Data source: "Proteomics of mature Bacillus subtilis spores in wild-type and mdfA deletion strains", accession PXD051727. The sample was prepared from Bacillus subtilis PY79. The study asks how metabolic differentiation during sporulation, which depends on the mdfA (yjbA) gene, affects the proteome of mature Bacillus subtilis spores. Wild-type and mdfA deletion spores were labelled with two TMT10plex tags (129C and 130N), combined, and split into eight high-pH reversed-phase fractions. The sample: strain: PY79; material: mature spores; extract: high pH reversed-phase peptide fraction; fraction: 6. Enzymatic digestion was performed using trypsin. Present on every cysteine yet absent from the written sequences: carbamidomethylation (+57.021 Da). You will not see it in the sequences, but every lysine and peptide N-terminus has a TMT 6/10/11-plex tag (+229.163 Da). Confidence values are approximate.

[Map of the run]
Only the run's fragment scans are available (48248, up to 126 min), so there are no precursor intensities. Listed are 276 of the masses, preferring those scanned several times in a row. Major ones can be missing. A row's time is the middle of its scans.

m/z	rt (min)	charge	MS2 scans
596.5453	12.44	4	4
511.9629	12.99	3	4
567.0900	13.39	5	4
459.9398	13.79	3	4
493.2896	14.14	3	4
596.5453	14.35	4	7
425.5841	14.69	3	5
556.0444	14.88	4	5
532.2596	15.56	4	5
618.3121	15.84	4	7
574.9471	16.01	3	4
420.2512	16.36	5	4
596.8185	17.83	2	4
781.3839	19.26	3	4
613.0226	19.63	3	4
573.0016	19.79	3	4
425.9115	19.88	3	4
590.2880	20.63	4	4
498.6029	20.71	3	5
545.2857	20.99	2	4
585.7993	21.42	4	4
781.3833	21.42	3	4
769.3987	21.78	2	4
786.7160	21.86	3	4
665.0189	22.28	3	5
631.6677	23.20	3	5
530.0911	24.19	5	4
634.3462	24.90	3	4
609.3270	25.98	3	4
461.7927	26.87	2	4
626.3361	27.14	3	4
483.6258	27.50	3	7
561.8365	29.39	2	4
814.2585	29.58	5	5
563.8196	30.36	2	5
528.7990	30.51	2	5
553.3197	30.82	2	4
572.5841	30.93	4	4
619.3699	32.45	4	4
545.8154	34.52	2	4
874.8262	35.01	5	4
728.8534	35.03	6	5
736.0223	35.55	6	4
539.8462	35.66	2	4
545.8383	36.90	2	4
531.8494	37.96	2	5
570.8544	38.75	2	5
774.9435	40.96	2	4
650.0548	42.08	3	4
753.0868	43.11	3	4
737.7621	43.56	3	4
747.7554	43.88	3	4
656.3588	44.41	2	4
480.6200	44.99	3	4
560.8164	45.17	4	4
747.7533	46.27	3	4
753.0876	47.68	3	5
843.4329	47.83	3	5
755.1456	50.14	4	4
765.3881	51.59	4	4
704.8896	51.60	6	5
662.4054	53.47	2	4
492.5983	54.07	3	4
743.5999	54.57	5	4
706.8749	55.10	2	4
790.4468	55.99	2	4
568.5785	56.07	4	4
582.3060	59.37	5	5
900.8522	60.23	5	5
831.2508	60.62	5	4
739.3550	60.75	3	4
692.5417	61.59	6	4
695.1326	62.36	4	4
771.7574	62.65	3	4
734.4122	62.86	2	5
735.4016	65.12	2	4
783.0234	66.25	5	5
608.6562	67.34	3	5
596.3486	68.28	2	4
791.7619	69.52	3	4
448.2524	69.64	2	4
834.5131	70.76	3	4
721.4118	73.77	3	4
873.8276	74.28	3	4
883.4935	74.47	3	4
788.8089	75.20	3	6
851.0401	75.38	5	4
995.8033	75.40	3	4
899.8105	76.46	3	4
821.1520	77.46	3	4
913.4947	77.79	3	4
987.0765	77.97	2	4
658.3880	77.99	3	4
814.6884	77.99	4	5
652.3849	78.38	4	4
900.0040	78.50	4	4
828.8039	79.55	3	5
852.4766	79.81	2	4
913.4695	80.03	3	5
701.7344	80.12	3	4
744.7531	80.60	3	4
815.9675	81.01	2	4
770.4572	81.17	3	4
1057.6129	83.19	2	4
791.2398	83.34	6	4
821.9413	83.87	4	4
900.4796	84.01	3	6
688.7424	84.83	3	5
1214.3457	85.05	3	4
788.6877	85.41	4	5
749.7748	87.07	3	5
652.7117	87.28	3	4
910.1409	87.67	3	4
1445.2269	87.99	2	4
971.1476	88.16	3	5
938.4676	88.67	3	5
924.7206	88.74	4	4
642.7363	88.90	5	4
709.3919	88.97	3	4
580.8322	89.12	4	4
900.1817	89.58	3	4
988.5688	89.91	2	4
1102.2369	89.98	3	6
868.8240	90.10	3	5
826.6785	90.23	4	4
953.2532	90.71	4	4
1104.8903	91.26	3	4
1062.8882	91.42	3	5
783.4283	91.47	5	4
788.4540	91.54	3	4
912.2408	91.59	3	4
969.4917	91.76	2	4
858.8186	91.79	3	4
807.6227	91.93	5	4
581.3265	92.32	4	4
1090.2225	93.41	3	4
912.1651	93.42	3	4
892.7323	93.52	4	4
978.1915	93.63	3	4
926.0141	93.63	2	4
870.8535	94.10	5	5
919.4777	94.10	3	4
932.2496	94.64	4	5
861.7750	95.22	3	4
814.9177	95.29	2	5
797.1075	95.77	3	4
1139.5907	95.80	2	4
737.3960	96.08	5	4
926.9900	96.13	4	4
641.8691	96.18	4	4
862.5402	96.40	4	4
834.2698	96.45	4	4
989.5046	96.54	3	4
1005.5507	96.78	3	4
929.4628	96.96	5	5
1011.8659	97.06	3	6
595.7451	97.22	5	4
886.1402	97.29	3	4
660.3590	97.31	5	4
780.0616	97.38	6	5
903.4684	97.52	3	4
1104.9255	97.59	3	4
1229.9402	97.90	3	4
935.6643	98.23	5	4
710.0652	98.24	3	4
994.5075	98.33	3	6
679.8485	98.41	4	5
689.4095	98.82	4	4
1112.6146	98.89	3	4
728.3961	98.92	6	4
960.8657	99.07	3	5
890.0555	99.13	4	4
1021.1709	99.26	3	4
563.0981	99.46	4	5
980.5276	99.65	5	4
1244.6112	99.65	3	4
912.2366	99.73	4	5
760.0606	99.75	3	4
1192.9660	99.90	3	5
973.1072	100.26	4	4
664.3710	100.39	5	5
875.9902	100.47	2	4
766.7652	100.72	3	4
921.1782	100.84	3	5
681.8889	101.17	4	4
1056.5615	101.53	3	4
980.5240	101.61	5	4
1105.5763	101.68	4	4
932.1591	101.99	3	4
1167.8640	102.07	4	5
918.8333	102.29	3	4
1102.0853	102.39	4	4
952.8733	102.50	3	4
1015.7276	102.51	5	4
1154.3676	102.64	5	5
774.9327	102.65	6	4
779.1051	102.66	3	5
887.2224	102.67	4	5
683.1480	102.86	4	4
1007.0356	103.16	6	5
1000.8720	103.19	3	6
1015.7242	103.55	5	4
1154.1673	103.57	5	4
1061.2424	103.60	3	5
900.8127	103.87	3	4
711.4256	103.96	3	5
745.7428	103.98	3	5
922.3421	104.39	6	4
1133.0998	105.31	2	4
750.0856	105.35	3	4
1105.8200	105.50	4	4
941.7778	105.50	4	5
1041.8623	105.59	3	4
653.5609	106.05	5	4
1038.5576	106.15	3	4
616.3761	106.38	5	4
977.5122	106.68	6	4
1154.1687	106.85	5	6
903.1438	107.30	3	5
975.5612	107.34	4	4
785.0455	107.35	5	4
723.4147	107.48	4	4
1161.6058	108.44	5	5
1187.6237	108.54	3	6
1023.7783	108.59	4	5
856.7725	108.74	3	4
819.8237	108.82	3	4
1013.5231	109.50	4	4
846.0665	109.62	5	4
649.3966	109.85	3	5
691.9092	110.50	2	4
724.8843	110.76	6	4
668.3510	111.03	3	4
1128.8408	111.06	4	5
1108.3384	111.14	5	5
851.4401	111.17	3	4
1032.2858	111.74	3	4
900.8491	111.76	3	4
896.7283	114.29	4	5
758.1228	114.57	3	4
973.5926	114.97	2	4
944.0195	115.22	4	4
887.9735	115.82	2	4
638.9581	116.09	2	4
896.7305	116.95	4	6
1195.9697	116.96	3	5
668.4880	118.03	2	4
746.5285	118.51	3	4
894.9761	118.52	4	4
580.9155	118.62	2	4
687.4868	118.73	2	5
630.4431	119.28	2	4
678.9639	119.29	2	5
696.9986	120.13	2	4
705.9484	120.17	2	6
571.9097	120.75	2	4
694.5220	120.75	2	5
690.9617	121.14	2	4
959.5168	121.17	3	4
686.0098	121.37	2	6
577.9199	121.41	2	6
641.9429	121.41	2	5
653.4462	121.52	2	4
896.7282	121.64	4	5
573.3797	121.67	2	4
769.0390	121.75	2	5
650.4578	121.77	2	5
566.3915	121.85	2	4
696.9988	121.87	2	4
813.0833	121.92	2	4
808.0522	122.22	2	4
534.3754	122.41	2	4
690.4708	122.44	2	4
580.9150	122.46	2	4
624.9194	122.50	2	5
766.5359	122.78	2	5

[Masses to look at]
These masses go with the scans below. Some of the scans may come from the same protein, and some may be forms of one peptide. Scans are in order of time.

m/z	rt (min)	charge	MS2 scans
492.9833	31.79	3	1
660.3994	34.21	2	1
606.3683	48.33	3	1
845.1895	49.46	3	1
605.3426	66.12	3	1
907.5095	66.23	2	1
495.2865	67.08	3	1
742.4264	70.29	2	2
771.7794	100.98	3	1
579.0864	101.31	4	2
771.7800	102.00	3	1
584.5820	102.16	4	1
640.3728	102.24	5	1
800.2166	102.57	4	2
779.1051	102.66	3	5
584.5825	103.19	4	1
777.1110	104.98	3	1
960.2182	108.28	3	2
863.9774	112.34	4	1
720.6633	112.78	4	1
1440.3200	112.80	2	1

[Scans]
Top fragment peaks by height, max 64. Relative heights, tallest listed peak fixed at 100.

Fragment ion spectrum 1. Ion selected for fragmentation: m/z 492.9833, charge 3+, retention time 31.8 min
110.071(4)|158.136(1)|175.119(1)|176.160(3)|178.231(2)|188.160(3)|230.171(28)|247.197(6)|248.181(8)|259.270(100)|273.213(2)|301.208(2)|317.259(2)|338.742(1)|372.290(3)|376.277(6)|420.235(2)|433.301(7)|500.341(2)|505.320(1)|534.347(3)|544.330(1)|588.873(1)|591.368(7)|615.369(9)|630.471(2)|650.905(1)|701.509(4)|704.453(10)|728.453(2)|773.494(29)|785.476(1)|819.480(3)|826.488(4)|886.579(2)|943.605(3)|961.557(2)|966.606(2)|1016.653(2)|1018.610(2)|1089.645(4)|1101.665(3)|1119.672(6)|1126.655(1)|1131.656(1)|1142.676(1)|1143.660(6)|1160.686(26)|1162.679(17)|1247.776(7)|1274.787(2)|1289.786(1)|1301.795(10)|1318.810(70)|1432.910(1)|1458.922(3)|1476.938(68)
Proposed sequence: AKDLGTGK
Estimated probability: 99%
Lower-ranked matches: none found
Marked peaks: 1476.94 (precursor), 773.49 (b3), 230.17 (whole tag), 704.45 (y5), 433.30 (y2), 591.37 (y4), 376.28 (y1), 819.48 (y6), 943.61 (b5), 1101.67 (b7), 534.35 (y3), 886.58 (b4), 301.21 (b1), 630.47 (a2), 273.21 (a1), 588.87 (y7(2+))

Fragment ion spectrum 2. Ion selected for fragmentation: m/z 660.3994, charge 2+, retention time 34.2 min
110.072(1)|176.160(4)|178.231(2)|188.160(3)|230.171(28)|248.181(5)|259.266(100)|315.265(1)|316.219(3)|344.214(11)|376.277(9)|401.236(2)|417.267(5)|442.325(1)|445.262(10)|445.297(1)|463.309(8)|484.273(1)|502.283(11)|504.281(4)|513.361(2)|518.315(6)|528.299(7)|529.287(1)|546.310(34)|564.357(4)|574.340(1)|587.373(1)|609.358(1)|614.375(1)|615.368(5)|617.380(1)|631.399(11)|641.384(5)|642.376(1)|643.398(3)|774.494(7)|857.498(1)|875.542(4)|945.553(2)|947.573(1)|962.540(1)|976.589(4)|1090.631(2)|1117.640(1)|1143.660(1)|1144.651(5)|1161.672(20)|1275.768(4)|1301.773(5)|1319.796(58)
Proposed sequence: NTTIPTSK
Estimated probability: 99%
Lower-ranked matches: none found
Marked peaks: 1319.80 (precursor), 546.31 (b3), 230.17 (whole tag), 344.21 (b1), 445.26 (b2), 376.28 (y1), 463.31 (y2), 528.30 (b3-18), 774.49 (y5), 518.32 (a3), 417.27 (a2), 641.38 (b4-18), 564.36 (y3), 875.54 (y6), 976.59 (y7), 643.40 (y4-18), 316.22 (a1), 529.29 (b3-17), 857.50 (b6), 445.30 (y2-18)

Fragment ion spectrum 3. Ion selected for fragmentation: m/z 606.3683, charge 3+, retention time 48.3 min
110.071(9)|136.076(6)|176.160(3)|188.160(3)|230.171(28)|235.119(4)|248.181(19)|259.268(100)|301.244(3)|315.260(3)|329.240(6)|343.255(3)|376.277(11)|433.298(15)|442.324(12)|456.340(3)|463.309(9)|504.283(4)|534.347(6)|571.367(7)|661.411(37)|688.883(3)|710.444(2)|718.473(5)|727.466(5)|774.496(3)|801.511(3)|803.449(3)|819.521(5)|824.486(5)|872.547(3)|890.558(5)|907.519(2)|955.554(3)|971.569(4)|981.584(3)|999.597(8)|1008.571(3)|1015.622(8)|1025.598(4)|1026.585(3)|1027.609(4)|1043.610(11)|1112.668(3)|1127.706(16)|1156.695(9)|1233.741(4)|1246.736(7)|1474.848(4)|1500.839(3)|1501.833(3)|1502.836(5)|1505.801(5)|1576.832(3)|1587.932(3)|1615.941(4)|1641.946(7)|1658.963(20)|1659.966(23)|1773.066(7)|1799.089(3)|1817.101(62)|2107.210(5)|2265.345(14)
Compared with scan 2, this peptide measures about 497.30 Da heavier. Recurring here: scan 2's y1, y2 and y5. Shifted by that mass: scan 2's b3 to 1043.61 (b7 here).
Proposed sequence: LIDRNTTIPTSK
Estimated probability: 99%
Lower-ranked matches: none found
Marked peaks: 1817.10 (precursor), 661.41 (y4), 230.17 (whole tag), 376.28 (y1), 1043.61 (b7), 1156.70 (b8), 463.31 (y2), 571.37 (b3), 1246.74 (y9), 727.47 (b4), 824.49 (b5-17), 1025.60 (b7-18), 1474.85 (y11), 315.26 (a1), 774.50 (y5), 343.26 (b1), 1026.59 (b7-17), 456.34 (b2), 710.44 (b4-17)

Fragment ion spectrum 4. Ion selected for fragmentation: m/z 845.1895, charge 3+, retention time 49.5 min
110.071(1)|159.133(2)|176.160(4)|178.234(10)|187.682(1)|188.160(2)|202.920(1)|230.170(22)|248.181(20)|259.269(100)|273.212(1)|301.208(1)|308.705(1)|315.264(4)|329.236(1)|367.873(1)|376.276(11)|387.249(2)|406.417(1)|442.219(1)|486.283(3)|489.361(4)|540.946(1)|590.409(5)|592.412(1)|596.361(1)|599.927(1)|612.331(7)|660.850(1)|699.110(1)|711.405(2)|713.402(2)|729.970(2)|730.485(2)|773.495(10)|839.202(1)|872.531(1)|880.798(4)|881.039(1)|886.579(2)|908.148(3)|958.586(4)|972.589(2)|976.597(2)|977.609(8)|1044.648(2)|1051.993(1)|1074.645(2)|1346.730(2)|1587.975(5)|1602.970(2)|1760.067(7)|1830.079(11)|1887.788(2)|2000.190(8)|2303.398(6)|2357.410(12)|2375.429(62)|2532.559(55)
Proposed sequence: AKDLGTGKEQNITIK with an M+1 precursor
Estimated probability: 90%
Lower-ranked matches: none found
Marked peaks: 2532.56 (precursor), 230.17 (whole tag), 1830.08 (b11), 376.28 (y1), 773.50 (b3), 1760.07 (y12), 1587.98 (b9), 590.41 (y3), 489.36 (y2), 886.58 (b4), 1074.65 (y7), 387.25 (b3(2+)), 729.97 (b8(2+)), 1044.65 (b6), 301.21 (b1), 273.21 (a1)

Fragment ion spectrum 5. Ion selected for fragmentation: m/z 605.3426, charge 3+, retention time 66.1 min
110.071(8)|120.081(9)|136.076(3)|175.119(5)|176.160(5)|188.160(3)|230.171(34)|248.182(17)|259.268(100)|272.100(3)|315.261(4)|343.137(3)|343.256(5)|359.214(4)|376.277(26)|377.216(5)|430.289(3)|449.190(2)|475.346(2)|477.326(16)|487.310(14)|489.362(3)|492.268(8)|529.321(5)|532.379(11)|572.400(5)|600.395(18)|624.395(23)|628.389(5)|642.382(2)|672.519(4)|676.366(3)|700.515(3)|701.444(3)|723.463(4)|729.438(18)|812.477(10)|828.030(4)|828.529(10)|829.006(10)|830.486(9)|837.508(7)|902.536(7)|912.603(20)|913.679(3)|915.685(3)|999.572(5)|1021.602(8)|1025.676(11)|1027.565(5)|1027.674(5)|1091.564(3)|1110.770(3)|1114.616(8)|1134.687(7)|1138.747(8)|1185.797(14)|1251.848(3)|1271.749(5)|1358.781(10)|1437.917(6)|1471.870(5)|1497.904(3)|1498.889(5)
Proposed sequence: SLGIETM[Oxidation]GGVFTK
Estimated probability: 98%
Lower-ranked matches: none found
Marked peaks: 230.17 (whole tag), 376.28 (y1), 624.40 (y3), 600.40 (b4), 729.44 (b5), 477.33 (y2), 487.31 (b3), 812.48 (b6-18), 120.08 (imm(F)), 830.49 (b6), 837.51 (y6), 1027.57 (b9-64), 572.40 (a4), 723.46 (y4), 1091.56 (b9), 430.29 (b2), 701.44 (a5)

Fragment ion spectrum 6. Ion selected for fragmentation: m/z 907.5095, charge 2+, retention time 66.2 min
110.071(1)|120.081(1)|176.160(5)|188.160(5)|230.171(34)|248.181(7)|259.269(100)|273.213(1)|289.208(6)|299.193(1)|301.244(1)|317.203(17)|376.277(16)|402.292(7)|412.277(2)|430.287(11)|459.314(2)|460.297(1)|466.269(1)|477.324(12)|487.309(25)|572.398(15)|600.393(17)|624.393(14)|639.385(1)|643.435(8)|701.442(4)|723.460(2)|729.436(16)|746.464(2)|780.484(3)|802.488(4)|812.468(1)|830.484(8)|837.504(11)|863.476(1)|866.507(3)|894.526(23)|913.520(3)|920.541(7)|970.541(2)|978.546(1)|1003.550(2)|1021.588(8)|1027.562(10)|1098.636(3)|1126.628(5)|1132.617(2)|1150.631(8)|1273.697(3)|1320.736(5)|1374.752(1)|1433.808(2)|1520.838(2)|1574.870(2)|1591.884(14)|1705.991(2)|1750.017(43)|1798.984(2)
The same neutral mass as scan 5, in a different charge state and at about the same time. The peaks in common include that scan's b4, b5, b6, y1, y2, y3, y4 and y6.
Proposed sequence: SLGIETM[Oxidation]GGVFTK
Estimated probability: 99%
Lower-ranked matches: none found
Marked peaks: 230.17 (whole tag), 487.31 (b3), 317.20 (b1), 600.39 (b4), 376.28 (y1), 729.44 (b5), 572.40 (a4), 624.39 (y3), 477.32 (y2), 430.29 (b2), 837.50 (y6), 1027.56 (b9-64), 1021.59 (y8-64), 830.48 (b6), 1150.63 (y9-64), 920.54 (y7-64), 402.29 (a2), 289.21 (a1), 1320.74 (y11-64), 1126.63 (b10-64), 701.44 (a5), 802.49 (a6), 780.48 (y5), 1273.70 (b11-64), 913.52 (b7-64), 723.46 (y4), 970.54 (b8-64), 459.31 (a3), 412.28 (b2-18), 812.47 (b6-18), 460.30 (y2-17), 120.08 (imm(F)), 1374.75 (b12-64)

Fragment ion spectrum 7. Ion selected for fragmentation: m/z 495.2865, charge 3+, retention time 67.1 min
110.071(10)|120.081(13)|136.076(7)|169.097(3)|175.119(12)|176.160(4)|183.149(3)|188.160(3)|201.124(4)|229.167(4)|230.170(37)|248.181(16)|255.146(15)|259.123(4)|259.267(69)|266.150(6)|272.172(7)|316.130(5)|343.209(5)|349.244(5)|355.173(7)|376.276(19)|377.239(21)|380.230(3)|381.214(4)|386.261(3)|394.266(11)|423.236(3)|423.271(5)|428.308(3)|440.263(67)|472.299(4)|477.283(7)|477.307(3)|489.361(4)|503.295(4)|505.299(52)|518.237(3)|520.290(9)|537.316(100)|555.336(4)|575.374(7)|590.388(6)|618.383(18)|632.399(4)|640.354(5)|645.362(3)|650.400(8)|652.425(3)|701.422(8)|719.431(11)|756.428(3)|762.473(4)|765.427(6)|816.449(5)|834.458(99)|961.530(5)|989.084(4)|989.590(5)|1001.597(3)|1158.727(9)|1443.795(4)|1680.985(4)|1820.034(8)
Proposed sequence: FQLTDIPPAPR
Estimated probability: 99%
Lower-ranked matches: none found
Marked peaks: 537.32 (y5), 834.46 (b5), 440.26 (y4), 505.30 (b2), 230.17 (whole tag), 377.24 (b1), 618.38 (b3), 255.15 (y2-17), 120.08 (imm(F)), 175.12 (y1), 719.43 (b4), 520.29 (y5-17), 650.40 (y6), 701.42 (b4-18), 272.17 (y2), 266.15 (internal PPA), 590.39 (a3), 765.43 (y7), 349.24 (a1), 816.45 (b5-18), 343.21 (y3), 423.24 (y4-17), 477.31 (a2), 169.10 (internal PA)

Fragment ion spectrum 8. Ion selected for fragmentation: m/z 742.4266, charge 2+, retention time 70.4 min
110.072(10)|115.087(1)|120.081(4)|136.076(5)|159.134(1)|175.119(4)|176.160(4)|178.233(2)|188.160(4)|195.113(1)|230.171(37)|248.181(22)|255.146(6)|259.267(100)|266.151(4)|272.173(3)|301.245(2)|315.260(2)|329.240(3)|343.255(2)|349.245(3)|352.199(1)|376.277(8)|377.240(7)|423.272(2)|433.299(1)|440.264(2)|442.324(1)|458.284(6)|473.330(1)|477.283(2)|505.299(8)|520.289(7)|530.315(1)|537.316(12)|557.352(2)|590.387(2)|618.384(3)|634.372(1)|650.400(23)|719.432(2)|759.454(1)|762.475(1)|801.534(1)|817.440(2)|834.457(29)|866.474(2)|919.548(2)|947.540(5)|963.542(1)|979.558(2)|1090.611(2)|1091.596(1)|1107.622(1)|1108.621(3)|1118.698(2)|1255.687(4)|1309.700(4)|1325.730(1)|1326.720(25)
Same neutral mass as scan 7, in a different charge state, but 3 min later. Shared peaks include that scan's b3, b4, b5, y1, y2, y4, y5 and y6.
Proposed sequence: FQLTDIPPAPR
Estimated probability: 99%
Lower-ranked matches: none found
Marked peaks: 230.17 (whole tag), 834.46 (b5), 650.40 (y6), 537.32 (y5), 505.30 (b2), 520.29 (y5-17), 377.24 (b1), 255.15 (y2-17), 947.54 (b6), 120.08 (imm(F)), 266.15 (internal PPA), 175.12 (y1), 272.17 (y2), 618.38 (b3), 349.25 (a1), 719.43 (b4), 866.47 (y8), 440.26 (y4), 590.39 (a3), 979.56 (y9), 919.55 (a6), 1107.62 (y10)

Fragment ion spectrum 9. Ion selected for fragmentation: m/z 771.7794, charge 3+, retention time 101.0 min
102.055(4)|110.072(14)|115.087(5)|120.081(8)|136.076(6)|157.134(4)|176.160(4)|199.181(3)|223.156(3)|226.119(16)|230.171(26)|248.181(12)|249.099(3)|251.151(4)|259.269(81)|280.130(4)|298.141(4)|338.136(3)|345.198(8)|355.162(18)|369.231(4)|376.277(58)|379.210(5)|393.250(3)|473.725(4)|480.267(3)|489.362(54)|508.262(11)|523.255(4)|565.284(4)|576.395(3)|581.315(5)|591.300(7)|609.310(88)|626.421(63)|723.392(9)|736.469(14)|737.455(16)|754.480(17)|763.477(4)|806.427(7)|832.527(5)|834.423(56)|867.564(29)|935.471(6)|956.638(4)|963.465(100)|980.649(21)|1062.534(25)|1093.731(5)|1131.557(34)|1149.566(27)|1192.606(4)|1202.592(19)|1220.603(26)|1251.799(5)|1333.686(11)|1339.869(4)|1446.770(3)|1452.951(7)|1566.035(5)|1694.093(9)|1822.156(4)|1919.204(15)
Proposed sequence: DYTPQEVSAIILQHLK
Estimated probability: 99%
Lower-ranked matches: none found
Marked peaks: 963.47 (b6), 609.31 (b3), 626.42 (y3), 376.28 (y1), 834.42 (b5), 489.36 (y2), 1131.56 (b8-18), 867.56 (y5), 1149.57 (b8), 1220.60 (b9), 230.17 (whole tag), 1062.53 (b7), 980.65 (y6), 1202.59 (b9-18), 355.16 (internal PQE), 754.48 (y4), 737.46 (y4-17), 226.12 (internal PQ), 736.47 (y4-18), 110.07 (imm(H)), 508.26 (b2), 1333.69 (b10), 345.20 (b1), 591.30 (b3-18), 806.43 (a5), 136.08 (imm(Y)), 935.47 (a6), 1251.80 (y9), 379.21 (internal LQH), 1093.73 (y7), 581.32 (a3), 251.15 (internal HL), 102.06 (imm(E)), 369.23 (y4-17(2+)), 1192.61 (a9), 1446.77 (b11), 480.27 (a2), 223.16 (internal HL-28)

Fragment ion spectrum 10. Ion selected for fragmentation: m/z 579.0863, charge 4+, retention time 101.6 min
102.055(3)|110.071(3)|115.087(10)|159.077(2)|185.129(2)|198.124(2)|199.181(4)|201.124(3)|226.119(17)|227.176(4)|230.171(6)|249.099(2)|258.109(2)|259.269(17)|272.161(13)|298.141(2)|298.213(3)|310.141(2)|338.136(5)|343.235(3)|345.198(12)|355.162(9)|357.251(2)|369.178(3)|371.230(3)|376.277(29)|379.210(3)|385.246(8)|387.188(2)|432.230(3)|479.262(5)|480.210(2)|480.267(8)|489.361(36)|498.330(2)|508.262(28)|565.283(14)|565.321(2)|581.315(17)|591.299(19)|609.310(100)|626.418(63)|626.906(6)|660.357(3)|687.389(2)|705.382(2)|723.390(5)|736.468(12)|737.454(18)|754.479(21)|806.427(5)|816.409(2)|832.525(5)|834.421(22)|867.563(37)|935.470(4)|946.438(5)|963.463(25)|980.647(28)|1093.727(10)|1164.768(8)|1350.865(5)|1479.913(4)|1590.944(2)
Same neutral mass as scan 9, in a different charge state. Shared peaks include scan 9's b6, y1, y2, y3, y4, y5, y6 and y7.
Proposed sequence: DYTPQEVSAIILQHLK
Estimated probability: 99%
Lower-ranked matches: none found
Marked peaks: 609.31 (b3), 626.42 (y3), 867.56 (y5), 489.36 (y2), 376.28 (y1), 508.26 (b2), 980.65 (y6), 963.46 (b6), 834.42 (b5), 754.48 (y4), 591.30 (b3-18), 737.45 (y4-17), 581.32 (a3), 226.12 (internal PQ), 272.16 (internal SAI), 736.47 (y4-18), 345.20 (b1), 1093.73 (y7), 355.16 (internal PQE), 480.27 (a2), 385.25 (internal SAII), 1164.77 (y8), 230.17 (whole tag), 1350.87 (y10), 946.44 (b6-17), 806.43 (a5), 935.47 (a6), 1479.91 (y11), 227.18 (internal II), 199.18 (internal II-28), 110.07 (imm(H)), 379.21 (internal LQH), 102.06 (imm(E)), 371.23 (internal VSAI), 298.21 (internal AII), 258.11 (internal QE), 1590.94 (y12-17), 185.13 (internal AI), 816.41 (b5-18), 387.19 (internal EVSA), 198.12 (internal PQ-28), 159.08 (internal SA)

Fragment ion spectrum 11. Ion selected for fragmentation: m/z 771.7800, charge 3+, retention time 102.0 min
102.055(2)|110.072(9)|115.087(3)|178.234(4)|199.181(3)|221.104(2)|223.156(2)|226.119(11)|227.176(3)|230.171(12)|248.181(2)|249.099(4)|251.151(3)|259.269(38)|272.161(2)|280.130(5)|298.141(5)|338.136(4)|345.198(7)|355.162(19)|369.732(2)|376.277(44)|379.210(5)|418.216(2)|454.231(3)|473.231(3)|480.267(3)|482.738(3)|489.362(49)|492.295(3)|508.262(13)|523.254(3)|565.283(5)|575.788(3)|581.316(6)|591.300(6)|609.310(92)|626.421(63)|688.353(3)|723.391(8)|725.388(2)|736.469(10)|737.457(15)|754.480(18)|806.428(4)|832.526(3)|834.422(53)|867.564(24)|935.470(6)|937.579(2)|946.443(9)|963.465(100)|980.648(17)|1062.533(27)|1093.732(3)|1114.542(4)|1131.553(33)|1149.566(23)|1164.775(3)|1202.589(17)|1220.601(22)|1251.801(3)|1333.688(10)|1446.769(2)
Same precursor as scan 9. Recurring here: that scan's y1, y2, y3, y4, y5, y6, y7 and y9.
Proposed sequence: DYTPQEVSAIILQHLK
Estimated probability: 99%
Lower-ranked matches: none found
Marked peaks: 963.47 (b6), 609.31 (b3), 626.42 (y3), 834.42 (b5), 489.36 (y2), 376.28 (y1), 1131.55 (b8-18), 1062.53 (b7), 867.56 (y5), 1149.57 (b8), 1220.60 (b9), 355.16 (internal PQE), 754.48 (y4), 1202.59 (b9-18), 980.65 (y6), 737.46 (y4-17), 508.26 (b2), 230.17 (whole tag), 226.12 (internal PQ), 736.47 (y4-18), 1333.69 (b10), 946.44 (b6-17), 110.07 (imm(H)), 345.20 (b1), 591.30 (b3-18), 935.47 (a6), 581.32 (a3), 379.21 (internal LQH), 806.43 (a5), 1093.73 (y7), 688.35 (b4-18), 1164.78 (y8), 199.18 (internal II-28), 1251.80 (y9), 251.15 (internal HL), 480.27 (a2), 454.23 (internal PQEV), 227.18 (internal II), 492.30 (internal ILQH), 223.16 (internal HL-28), 1446.77 (b11), 102.06 (imm(E)), 272.16 (internal SAI)

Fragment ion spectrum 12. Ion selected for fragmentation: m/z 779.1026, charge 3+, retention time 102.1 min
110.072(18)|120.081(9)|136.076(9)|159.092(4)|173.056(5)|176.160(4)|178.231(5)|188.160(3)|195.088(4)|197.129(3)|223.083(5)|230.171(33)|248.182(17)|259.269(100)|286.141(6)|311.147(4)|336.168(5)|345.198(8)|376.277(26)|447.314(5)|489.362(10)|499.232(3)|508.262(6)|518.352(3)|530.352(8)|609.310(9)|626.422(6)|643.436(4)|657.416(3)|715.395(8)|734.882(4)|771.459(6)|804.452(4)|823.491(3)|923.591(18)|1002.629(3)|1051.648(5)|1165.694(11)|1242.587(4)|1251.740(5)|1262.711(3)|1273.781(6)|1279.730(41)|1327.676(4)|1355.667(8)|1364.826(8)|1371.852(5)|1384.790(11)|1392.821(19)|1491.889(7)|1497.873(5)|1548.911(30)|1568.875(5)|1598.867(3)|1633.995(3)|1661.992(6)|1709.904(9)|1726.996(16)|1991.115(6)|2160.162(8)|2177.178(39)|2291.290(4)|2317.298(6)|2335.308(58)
Against scan 11, this peptide measures about 21.97 Da heavier. Shared peaks include scan 11's b1, b2, b3, y1, y2 and y3. Moved by the same mass: scan 11's b9 to 1242.59, b10 to 1355.67.
Proposed sequence: DYTPQEVSAIILQHLK + a sodium ion in place of a proton (+21.982 Da) (site open)
Estimated probability: 90%
Lower-ranked matches: none found
Marked peaks: 2335.31 (precursor), 230.17 (whole tag), 376.28 (y1), 110.07 (imm(H)), 1727.00 (y13), 489.36 (y2), 609.31 (b3), 136.08 (imm(Y)), 1709.90 (b13), 345.20 (b1), 1355.67 (b10), 1991.12 (y15), 508.26 (b2), 626.42 (y3), 1242.59 (b9), 1327.68 (a10)

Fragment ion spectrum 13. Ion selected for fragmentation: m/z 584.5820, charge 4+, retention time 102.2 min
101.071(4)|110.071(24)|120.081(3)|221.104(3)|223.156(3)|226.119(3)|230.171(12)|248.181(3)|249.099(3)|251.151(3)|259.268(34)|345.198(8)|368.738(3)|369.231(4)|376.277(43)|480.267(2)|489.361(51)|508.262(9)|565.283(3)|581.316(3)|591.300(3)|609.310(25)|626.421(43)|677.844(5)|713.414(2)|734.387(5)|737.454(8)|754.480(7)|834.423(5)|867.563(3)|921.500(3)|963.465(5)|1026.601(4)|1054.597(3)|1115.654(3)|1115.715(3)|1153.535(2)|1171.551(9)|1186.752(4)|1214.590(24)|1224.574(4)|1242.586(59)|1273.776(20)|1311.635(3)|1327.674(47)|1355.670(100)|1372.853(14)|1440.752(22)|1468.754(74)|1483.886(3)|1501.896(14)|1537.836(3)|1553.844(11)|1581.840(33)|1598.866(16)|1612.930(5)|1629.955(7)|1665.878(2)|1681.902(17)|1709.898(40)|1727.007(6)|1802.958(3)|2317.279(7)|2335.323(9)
The same neutral mass and time as scan 12, whose b2, b3, b9, b10, b13, y2, y3 and y13 are here too. So it is probably the same peptide, although on its own this scan gives no match.
Proposed sequence: unidentified

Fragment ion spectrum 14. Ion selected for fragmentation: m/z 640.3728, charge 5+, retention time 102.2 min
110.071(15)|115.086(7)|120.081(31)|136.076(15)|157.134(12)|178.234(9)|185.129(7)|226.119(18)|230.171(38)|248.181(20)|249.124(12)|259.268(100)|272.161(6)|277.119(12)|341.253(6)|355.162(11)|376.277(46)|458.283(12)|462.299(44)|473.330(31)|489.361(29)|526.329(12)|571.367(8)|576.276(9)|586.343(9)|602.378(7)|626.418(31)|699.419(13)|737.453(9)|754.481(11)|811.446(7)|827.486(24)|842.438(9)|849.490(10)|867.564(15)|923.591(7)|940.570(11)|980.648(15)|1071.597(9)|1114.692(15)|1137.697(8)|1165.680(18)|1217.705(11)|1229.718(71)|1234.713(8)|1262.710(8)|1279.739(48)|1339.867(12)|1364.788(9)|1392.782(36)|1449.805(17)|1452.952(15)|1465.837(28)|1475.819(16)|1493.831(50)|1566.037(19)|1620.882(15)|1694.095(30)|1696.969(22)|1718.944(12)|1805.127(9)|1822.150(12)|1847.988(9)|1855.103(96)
Against scan 11, this peptide measures about 884.51 Da heavier. The peaks in common include that scan's y1, y2, y3, y4, y5 and y6. Shifted by that mass: scan 11's b1 to 1229.72 (b7 here), b2 to 1392.78 (b8 here), b3 to 1493.83 (b9 here), b5 to 1718.94 (b11 here), b6 to 1847.99 (b12 here).
Proposed sequence: VEIEGKDYTPQEVSAIILQHLK
Estimated probability: 99%
Lower-ranked matches: none found
Marked peaks: 1229.72 (b7), 1493.83 (b9), 376.28 (y1), 230.17 (whole tag), 1392.78 (b8), 626.42 (y3), 489.36 (y2), 1465.84 (a9), 1475.82 (b9-18), 110.07 (imm(H)), 136.08 (imm(Y)), 867.56 (y5), 980.65 (y6), 1114.69 (b6), 458.28 (b2), 1718.94 (b11), 355.16 (internal PQE), 754.48 (y4), 737.45 (y4-17), 1364.79 (a8), 1847.99 (b12), 571.37 (b3), 272.16 (internal SAI)

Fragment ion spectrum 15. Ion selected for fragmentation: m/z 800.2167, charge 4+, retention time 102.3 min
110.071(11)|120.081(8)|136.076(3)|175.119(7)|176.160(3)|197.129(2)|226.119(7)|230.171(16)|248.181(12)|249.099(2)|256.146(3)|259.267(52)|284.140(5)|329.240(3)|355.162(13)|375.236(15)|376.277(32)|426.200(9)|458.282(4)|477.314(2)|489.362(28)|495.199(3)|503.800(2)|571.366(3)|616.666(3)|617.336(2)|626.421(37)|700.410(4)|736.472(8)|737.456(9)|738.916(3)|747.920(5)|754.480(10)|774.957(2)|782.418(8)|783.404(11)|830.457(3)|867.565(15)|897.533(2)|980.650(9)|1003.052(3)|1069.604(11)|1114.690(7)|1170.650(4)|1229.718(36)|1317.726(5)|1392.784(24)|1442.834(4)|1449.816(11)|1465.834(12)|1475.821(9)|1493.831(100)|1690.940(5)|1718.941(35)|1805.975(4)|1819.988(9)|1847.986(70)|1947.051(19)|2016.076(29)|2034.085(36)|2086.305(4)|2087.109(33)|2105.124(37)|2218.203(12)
The same neutral mass as scan 14, in a different charge state and at about the same time. The peaks in common include scan 14's b11, b12, y1, y2, y3, y4, y5 and y6.
Proposed sequence: VEIEGKDYTPQEVSAIILQHLK
Estimated probability: 99%
Lower-ranked matches: none found
Marked peaks: 1493.83 (b9), 1847.99 (b12), 2105.12 (b15), 626.42 (y3), 1229.72 (b7), 2034.09 (b14), 1718.94 (b11), 2087.11 (b15-18), 376.28 (y1), 2016.08 (b14-18), 489.36 (y2), 1392.78 (b8), 1947.05 (b13), 230.17 (whole tag), 867.57 (y5), 355.16 (internal PQE), 2218.20 (b16), 1465.83 (a9), 110.07 (imm(H)), 754.48 (y4), 980.65 (y6), 737.46 (y4-17), 1819.99 (a12), 1475.82 (b9-18), 736.47 (y4-18), 226.12 (internal PQ), 1114.69 (b6), 1690.94 (a11), 700.41 (b4), 458.28 (b2), 329.24 (b1), 571.37 (b3), 136.08 (imm(Y))

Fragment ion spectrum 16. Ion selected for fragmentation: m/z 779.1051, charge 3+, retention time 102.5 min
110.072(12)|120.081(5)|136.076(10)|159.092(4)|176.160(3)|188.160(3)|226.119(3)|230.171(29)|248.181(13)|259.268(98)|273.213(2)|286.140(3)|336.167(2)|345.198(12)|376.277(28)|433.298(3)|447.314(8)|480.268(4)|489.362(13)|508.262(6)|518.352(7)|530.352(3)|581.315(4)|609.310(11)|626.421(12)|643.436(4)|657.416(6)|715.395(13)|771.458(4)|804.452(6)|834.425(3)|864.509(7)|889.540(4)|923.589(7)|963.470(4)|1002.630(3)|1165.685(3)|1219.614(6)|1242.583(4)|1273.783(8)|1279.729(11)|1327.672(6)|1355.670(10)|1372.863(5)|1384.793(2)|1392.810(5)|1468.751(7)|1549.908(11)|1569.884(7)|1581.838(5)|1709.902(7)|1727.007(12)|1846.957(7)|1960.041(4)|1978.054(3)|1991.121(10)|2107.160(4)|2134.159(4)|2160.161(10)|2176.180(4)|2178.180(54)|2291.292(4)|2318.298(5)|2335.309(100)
The same neutral mass and time as scan 12, whose b3, b9, b10, b13, y2, y3, y13 and y15 are here too. So it is probably the same peptide, though this scan can't settle it alone.
Proposed sequence: not identified

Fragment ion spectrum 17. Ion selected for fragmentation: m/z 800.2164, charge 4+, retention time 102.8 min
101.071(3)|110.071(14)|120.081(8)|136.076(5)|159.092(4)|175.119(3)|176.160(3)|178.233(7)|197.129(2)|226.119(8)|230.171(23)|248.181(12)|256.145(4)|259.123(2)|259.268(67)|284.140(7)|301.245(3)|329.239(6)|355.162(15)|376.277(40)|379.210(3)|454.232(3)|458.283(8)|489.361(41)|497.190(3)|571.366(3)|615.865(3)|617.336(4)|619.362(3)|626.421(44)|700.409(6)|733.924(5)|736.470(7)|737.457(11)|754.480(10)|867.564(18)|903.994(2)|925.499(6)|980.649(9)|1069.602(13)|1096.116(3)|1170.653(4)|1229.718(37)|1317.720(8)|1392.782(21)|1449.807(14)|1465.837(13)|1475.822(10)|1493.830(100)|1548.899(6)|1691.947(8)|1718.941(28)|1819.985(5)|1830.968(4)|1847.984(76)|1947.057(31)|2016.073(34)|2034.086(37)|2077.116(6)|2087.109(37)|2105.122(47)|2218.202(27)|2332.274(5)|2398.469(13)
Same precursor as scan 15. Recurring here: scan 15's b15, b16, y1, y2, y3, y4, y5 and y6.
Proposed sequence: VEIEGKDYTPQEVSAIILQHLK
Estimated probability: 99%
Lower-ranked matches: none found
Marked peaks: 1493.83 (b9), 1847.98 (b12), 2105.12 (b15), 626.42 (y3), 489.36 (y2), 376.28 (y1), 2087.11 (b15-18), 1229.72 (b7), 2034.09 (b14), 2016.07 (b14-18), 1947.06 (b13), 1718.94 (b11), 2218.20 (b16), 230.17 (whole tag), 1392.78 (b8), 867.56 (y5), 355.16 (internal PQE), 110.07 (imm(H)), 1465.84 (a9), 737.46 (y4-17), 754.48 (y4), 1475.82 (b9-18), 980.65 (y6), 226.12 (internal PQ), 458.28 (b2), 736.47 (y4-18), 2077.12 (a15), 700.41 (b4), 329.24 (b1), 1819.99 (a12), 136.08 (imm(Y)), 1830.97 (b12-17), 454.23 (internal PQEV), 571.37 (b3), 301.25 (a1), 379.21 (internal LQH), 101.07 (imm(Q))

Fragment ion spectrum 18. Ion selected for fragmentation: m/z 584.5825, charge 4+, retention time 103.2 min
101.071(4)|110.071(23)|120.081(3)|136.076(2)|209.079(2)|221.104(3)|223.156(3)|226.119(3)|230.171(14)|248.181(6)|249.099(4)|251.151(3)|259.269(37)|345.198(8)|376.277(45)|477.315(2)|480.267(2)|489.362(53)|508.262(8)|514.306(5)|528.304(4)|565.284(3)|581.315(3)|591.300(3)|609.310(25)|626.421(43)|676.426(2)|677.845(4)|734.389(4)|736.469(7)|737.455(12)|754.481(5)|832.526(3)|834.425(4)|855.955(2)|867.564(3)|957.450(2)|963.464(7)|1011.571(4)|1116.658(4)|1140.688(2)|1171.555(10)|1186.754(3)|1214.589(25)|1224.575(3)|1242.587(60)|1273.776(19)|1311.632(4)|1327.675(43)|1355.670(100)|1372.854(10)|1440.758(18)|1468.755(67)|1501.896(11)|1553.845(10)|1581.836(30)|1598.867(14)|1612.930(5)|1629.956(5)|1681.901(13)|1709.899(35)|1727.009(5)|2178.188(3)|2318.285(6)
Proposed sequence: unknown

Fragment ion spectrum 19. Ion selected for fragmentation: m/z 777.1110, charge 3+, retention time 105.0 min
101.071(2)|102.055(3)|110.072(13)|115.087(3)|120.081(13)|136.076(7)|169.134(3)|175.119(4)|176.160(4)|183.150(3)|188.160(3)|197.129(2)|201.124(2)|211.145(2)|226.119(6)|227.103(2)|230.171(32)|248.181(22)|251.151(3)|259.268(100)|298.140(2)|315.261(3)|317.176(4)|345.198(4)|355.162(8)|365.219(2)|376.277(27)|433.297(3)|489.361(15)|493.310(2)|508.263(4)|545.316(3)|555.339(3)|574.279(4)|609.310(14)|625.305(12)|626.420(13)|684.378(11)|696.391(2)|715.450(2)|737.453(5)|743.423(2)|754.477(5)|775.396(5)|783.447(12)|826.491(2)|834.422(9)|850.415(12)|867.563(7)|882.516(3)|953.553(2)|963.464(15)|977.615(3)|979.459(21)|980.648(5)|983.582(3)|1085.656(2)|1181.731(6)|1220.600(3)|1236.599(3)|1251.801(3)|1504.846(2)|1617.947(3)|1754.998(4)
Against scan 11, this peptide measures about 15.99 Da heavier. The peaks in common include that scan's b3, y1, y2, y3, y4, y5, y6 and y9. Moved by the same mass: that scan's b5 to 850.42, b6 to 979.46, b9 to 1236.60.
Proposed sequence: DYTP[Oxidation]QEVSAIILQHLK
Estimated probability: 70%
Lower-ranked matches: anything else [30%]
Marked peaks: 230.17 (whole tag), 376.28 (y1), 979.46 (b6), 489.36 (y2), 609.31 (b3), 110.07 (imm(H)), 626.42 (y3), 850.42 (b5), 867.56 (y5), 136.08 (imm(Y)), 737.45 (y4-17), 980.65 (y6), 754.48 (y4), 345.20 (b1), 508.26 (b2), 1251.80 (y9), 1236.60 (b9), 102.06 (imm(E)), 101.07 (imm(Q))

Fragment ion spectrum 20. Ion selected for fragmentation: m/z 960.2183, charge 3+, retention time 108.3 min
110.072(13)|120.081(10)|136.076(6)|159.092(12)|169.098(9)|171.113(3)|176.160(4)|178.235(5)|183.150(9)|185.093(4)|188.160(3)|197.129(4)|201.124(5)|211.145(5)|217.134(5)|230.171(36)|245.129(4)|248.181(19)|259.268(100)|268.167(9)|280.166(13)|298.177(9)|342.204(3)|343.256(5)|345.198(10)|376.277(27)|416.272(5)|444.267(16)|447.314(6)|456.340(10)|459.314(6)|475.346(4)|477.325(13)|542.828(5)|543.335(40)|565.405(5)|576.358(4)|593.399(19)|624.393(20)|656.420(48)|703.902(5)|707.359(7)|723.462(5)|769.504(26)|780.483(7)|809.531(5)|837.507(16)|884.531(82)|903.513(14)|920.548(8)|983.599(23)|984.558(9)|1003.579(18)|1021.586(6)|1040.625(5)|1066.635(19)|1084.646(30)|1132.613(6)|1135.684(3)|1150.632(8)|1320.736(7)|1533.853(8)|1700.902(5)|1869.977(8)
Against scan 5, this peptide measures about 1064.63 Da heavier. The peaks in common include that scan's y1, y2, y3, y4 and y6.
Proposed sequence: DVVLLDVTPLSLGIETM[Oxidation]GGVFTK
Estimated probability: 90%
Lower-ranked matches: none found
Marked peaks: 884.53 (b6), 656.42 (b4), 543.34 (b3), 230.17 (whole tag), 1084.65 (b8), 376.28 (y1), 769.50 (b5), 983.60 (b7), 624.39 (y3), 1066.64 (b8-18), 837.51 (y6), 444.27 (b2), 477.33 (y2), 280.17 (internal VTP-18), 120.08 (imm(F)), 345.20 (b1), 298.18 (internal VTP), 183.15 (internal PL-28), 1150.63 (y9-64), 920.55 (y7-64), 780.48 (y5), 1320.74 (y11-64), 459.31 (y2-18), 1021.59 (y8-64), 723.46 (y4), 211.15 (internal PL), 416.27 (a2), 201.12 (internal VT), 342.20 (internal LLD), 171.11 (internal LG)

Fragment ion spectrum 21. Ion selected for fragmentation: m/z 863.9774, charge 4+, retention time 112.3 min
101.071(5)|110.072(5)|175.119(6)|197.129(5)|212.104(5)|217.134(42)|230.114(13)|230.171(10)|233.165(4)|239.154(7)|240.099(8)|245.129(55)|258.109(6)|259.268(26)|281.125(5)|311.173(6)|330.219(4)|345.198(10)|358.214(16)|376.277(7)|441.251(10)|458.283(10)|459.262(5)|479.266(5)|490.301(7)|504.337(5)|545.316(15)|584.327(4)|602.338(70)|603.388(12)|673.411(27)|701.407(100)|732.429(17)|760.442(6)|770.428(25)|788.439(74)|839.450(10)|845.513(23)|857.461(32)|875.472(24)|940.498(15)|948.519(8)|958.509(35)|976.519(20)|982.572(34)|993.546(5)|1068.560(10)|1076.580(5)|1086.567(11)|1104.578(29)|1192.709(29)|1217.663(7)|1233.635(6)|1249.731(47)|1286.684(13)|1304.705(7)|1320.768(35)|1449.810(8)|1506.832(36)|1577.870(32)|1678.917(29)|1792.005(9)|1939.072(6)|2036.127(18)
Proposed sequence: DLSGVSSTQISLPFITAGEAGPLHLELTLTR
Estimated probability: 99%
Lower-ranked matches: none found
Marked peaks: 701.41 (b5), 788.44 (b6), 602.34 (b4), 245.13 (internal PF), 1249.73 (y11), 217.13 (internal PF-28), 1506.83 (y14), 1320.77 (y12), 958.51 (b8-18), 982.57 (y8), 857.46 (b7-18), 1577.87 (y15), 1678.92 (y16), 1192.71 (y10), 1104.58 (b9), 673.41 (a5), 770.43 (b6-18), 875.47 (b7), 845.51 (y7), 976.52 (b8), 2036.13 (y19), 732.43 (y6), 358.21 (internal LPF), 545.32 (b3), 230.11 (internal TQ), 1286.68 (b11-18), 603.39 (y5), 1086.57 (b9-18), 345.20 (b1), 230.17 (whole tag), 458.28 (b2), 1792.01 (y17), 1449.81 (y13), 240.10 (internal AGE-18), 948.52 (a8), 1217.66 (b10), 490.30 (y4), 1304.71 (b11), 258.11 (internal AGE), 760.44 (a6), 175.12 (y1), 1939.07 (y18), 459.26 (internal PFIT), 212.10 (internal TQ-18), 110.07 (imm(H)), 1076.58 (a9), 101.07 (imm(Q)), 584.33 (b4-18)

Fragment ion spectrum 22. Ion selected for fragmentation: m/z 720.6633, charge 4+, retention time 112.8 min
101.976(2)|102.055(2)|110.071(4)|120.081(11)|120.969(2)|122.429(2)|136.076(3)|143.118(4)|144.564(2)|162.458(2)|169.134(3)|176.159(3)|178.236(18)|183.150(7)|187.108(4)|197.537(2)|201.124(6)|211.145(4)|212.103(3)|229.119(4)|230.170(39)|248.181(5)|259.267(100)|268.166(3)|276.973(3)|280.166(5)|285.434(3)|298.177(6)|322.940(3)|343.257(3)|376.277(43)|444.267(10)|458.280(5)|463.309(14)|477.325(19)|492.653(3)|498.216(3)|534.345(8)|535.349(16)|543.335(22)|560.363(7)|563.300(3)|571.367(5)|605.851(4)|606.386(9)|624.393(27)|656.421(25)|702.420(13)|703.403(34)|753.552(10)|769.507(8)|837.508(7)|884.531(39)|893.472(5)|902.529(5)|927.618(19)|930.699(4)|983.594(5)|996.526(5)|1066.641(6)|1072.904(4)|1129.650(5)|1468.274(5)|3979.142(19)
Proposed sequence: DVVLLDVTPLSLGIETM[Oxidation]GGVFTK with an M+1 precursor
Estimated probability: 90%
Lower-ranked matches: none found
Marked peaks: 376.28 (y1), 884.53 (b6), 230.17 (whole tag), 624.39 (y3), 656.42 (b4), 543.34 (b3), 477.33 (y2), 120.08 (imm(F)), 444.27 (b2), 606.39 (y3-18), 769.51 (b5), 837.51 (y6), 298.18 (internal VTP), 1066.64 (b8-18), 983.59 (b7), 280.17 (internal VTP-18), 102.06 (imm(E))

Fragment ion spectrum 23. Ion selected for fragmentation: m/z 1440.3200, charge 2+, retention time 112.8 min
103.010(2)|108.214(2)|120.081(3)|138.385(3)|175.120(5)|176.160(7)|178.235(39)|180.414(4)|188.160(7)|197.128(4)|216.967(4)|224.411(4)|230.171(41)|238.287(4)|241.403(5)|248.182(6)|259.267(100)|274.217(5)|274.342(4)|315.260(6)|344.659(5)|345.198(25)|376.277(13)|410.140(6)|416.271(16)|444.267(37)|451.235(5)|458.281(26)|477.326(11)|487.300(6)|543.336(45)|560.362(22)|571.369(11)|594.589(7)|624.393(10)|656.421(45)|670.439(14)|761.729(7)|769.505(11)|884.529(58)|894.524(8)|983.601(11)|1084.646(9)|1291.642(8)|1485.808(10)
Proposed sequence: DVVLLDVTPLSLGIETM[Oxidation]GGVFTK with an M+1 precursor
Estimated probability: 98%
Lower-ranked matches: none found
Marked peaks: 884.53 (b6), 543.34 (b3), 656.42 (b4), 230.17 (whole tag), 444.27 (b2), 345.20 (b1), 416.27 (a2), 376.28 (y1), 769.51 (b5), 477.33 (y2), 983.60 (b7), 624.39 (y3), 1084.65 (b8), 120.08 (imm(F))

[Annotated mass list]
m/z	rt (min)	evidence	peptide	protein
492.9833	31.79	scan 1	AKDLGTGK	dnaK
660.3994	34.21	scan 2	NTTIPTSK	dnaK
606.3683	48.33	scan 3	LIDRNTTIPTSK	dnaK
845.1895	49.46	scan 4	AKDLGTGKEQNITIK with an M+1 precursor	dnaK
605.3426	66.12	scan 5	SLGIETM[Oxidation]GGVFTK	dnaK
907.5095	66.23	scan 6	SLGIETM[Oxidation]GGVFTK	dnaK
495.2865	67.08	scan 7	FQLTDIPPAPR	dnaK
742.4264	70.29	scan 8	FQLTDIPPAPR	dnaK
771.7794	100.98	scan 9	DYTPQEVSAIILQHLK	dnaK
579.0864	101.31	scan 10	DYTPQEVSAIILQHLK	dnaK
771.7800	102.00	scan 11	DYTPQEVSAIILQHLK	dnaK
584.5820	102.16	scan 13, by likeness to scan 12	DYTPQEVSAIILQHLK + a sodium ion in place of a proton (+21.982 Da) (site open)	dnaK
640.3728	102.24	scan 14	VEIEGKDYTPQEVSAIILQHLK	dnaK
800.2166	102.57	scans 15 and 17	VEIEGKDYTPQEVSAIILQHLK	dnaK
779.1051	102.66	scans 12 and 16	DYTPQEVSAIILQHLK and a sodium ion in place of a proton (+21.982 Da), position not fixed by the fragments	dnaK
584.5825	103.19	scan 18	unlabelled	-
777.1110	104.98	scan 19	DYTP[Oxidation]QEVSAIILQHLK (uncertain)	dnaK, if the peptide is right
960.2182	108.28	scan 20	DVVLLDVTPLSLGIETM[Oxidation]GGVFTK	dnaK
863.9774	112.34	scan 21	DLSGVSSTQISLPFITAGEAGPLHLELTLTR	dnaK
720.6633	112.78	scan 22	DVVLLDVTPLSLGIETM[Oxidation]GGVFTK with an M+1 precursor	dnaK
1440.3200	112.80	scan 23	DVVLLDVTPLSLGIETM[Oxidation]GGVFTK with an M+1 precursor	dnaK

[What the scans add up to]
- Scans 1, 2, 3, 4, 5, 6, 7, 8, 9, 10, 11, 12, 14, 15, 17, 20, 21, 22 and 23: 10 peptides of Chaperone protein DnaK (dnaK, P17820). These scans cover residues 77-98, 242-272, 358-392, 427-437 and 458-472 of its 611 residues. Scan 19 may belong here too.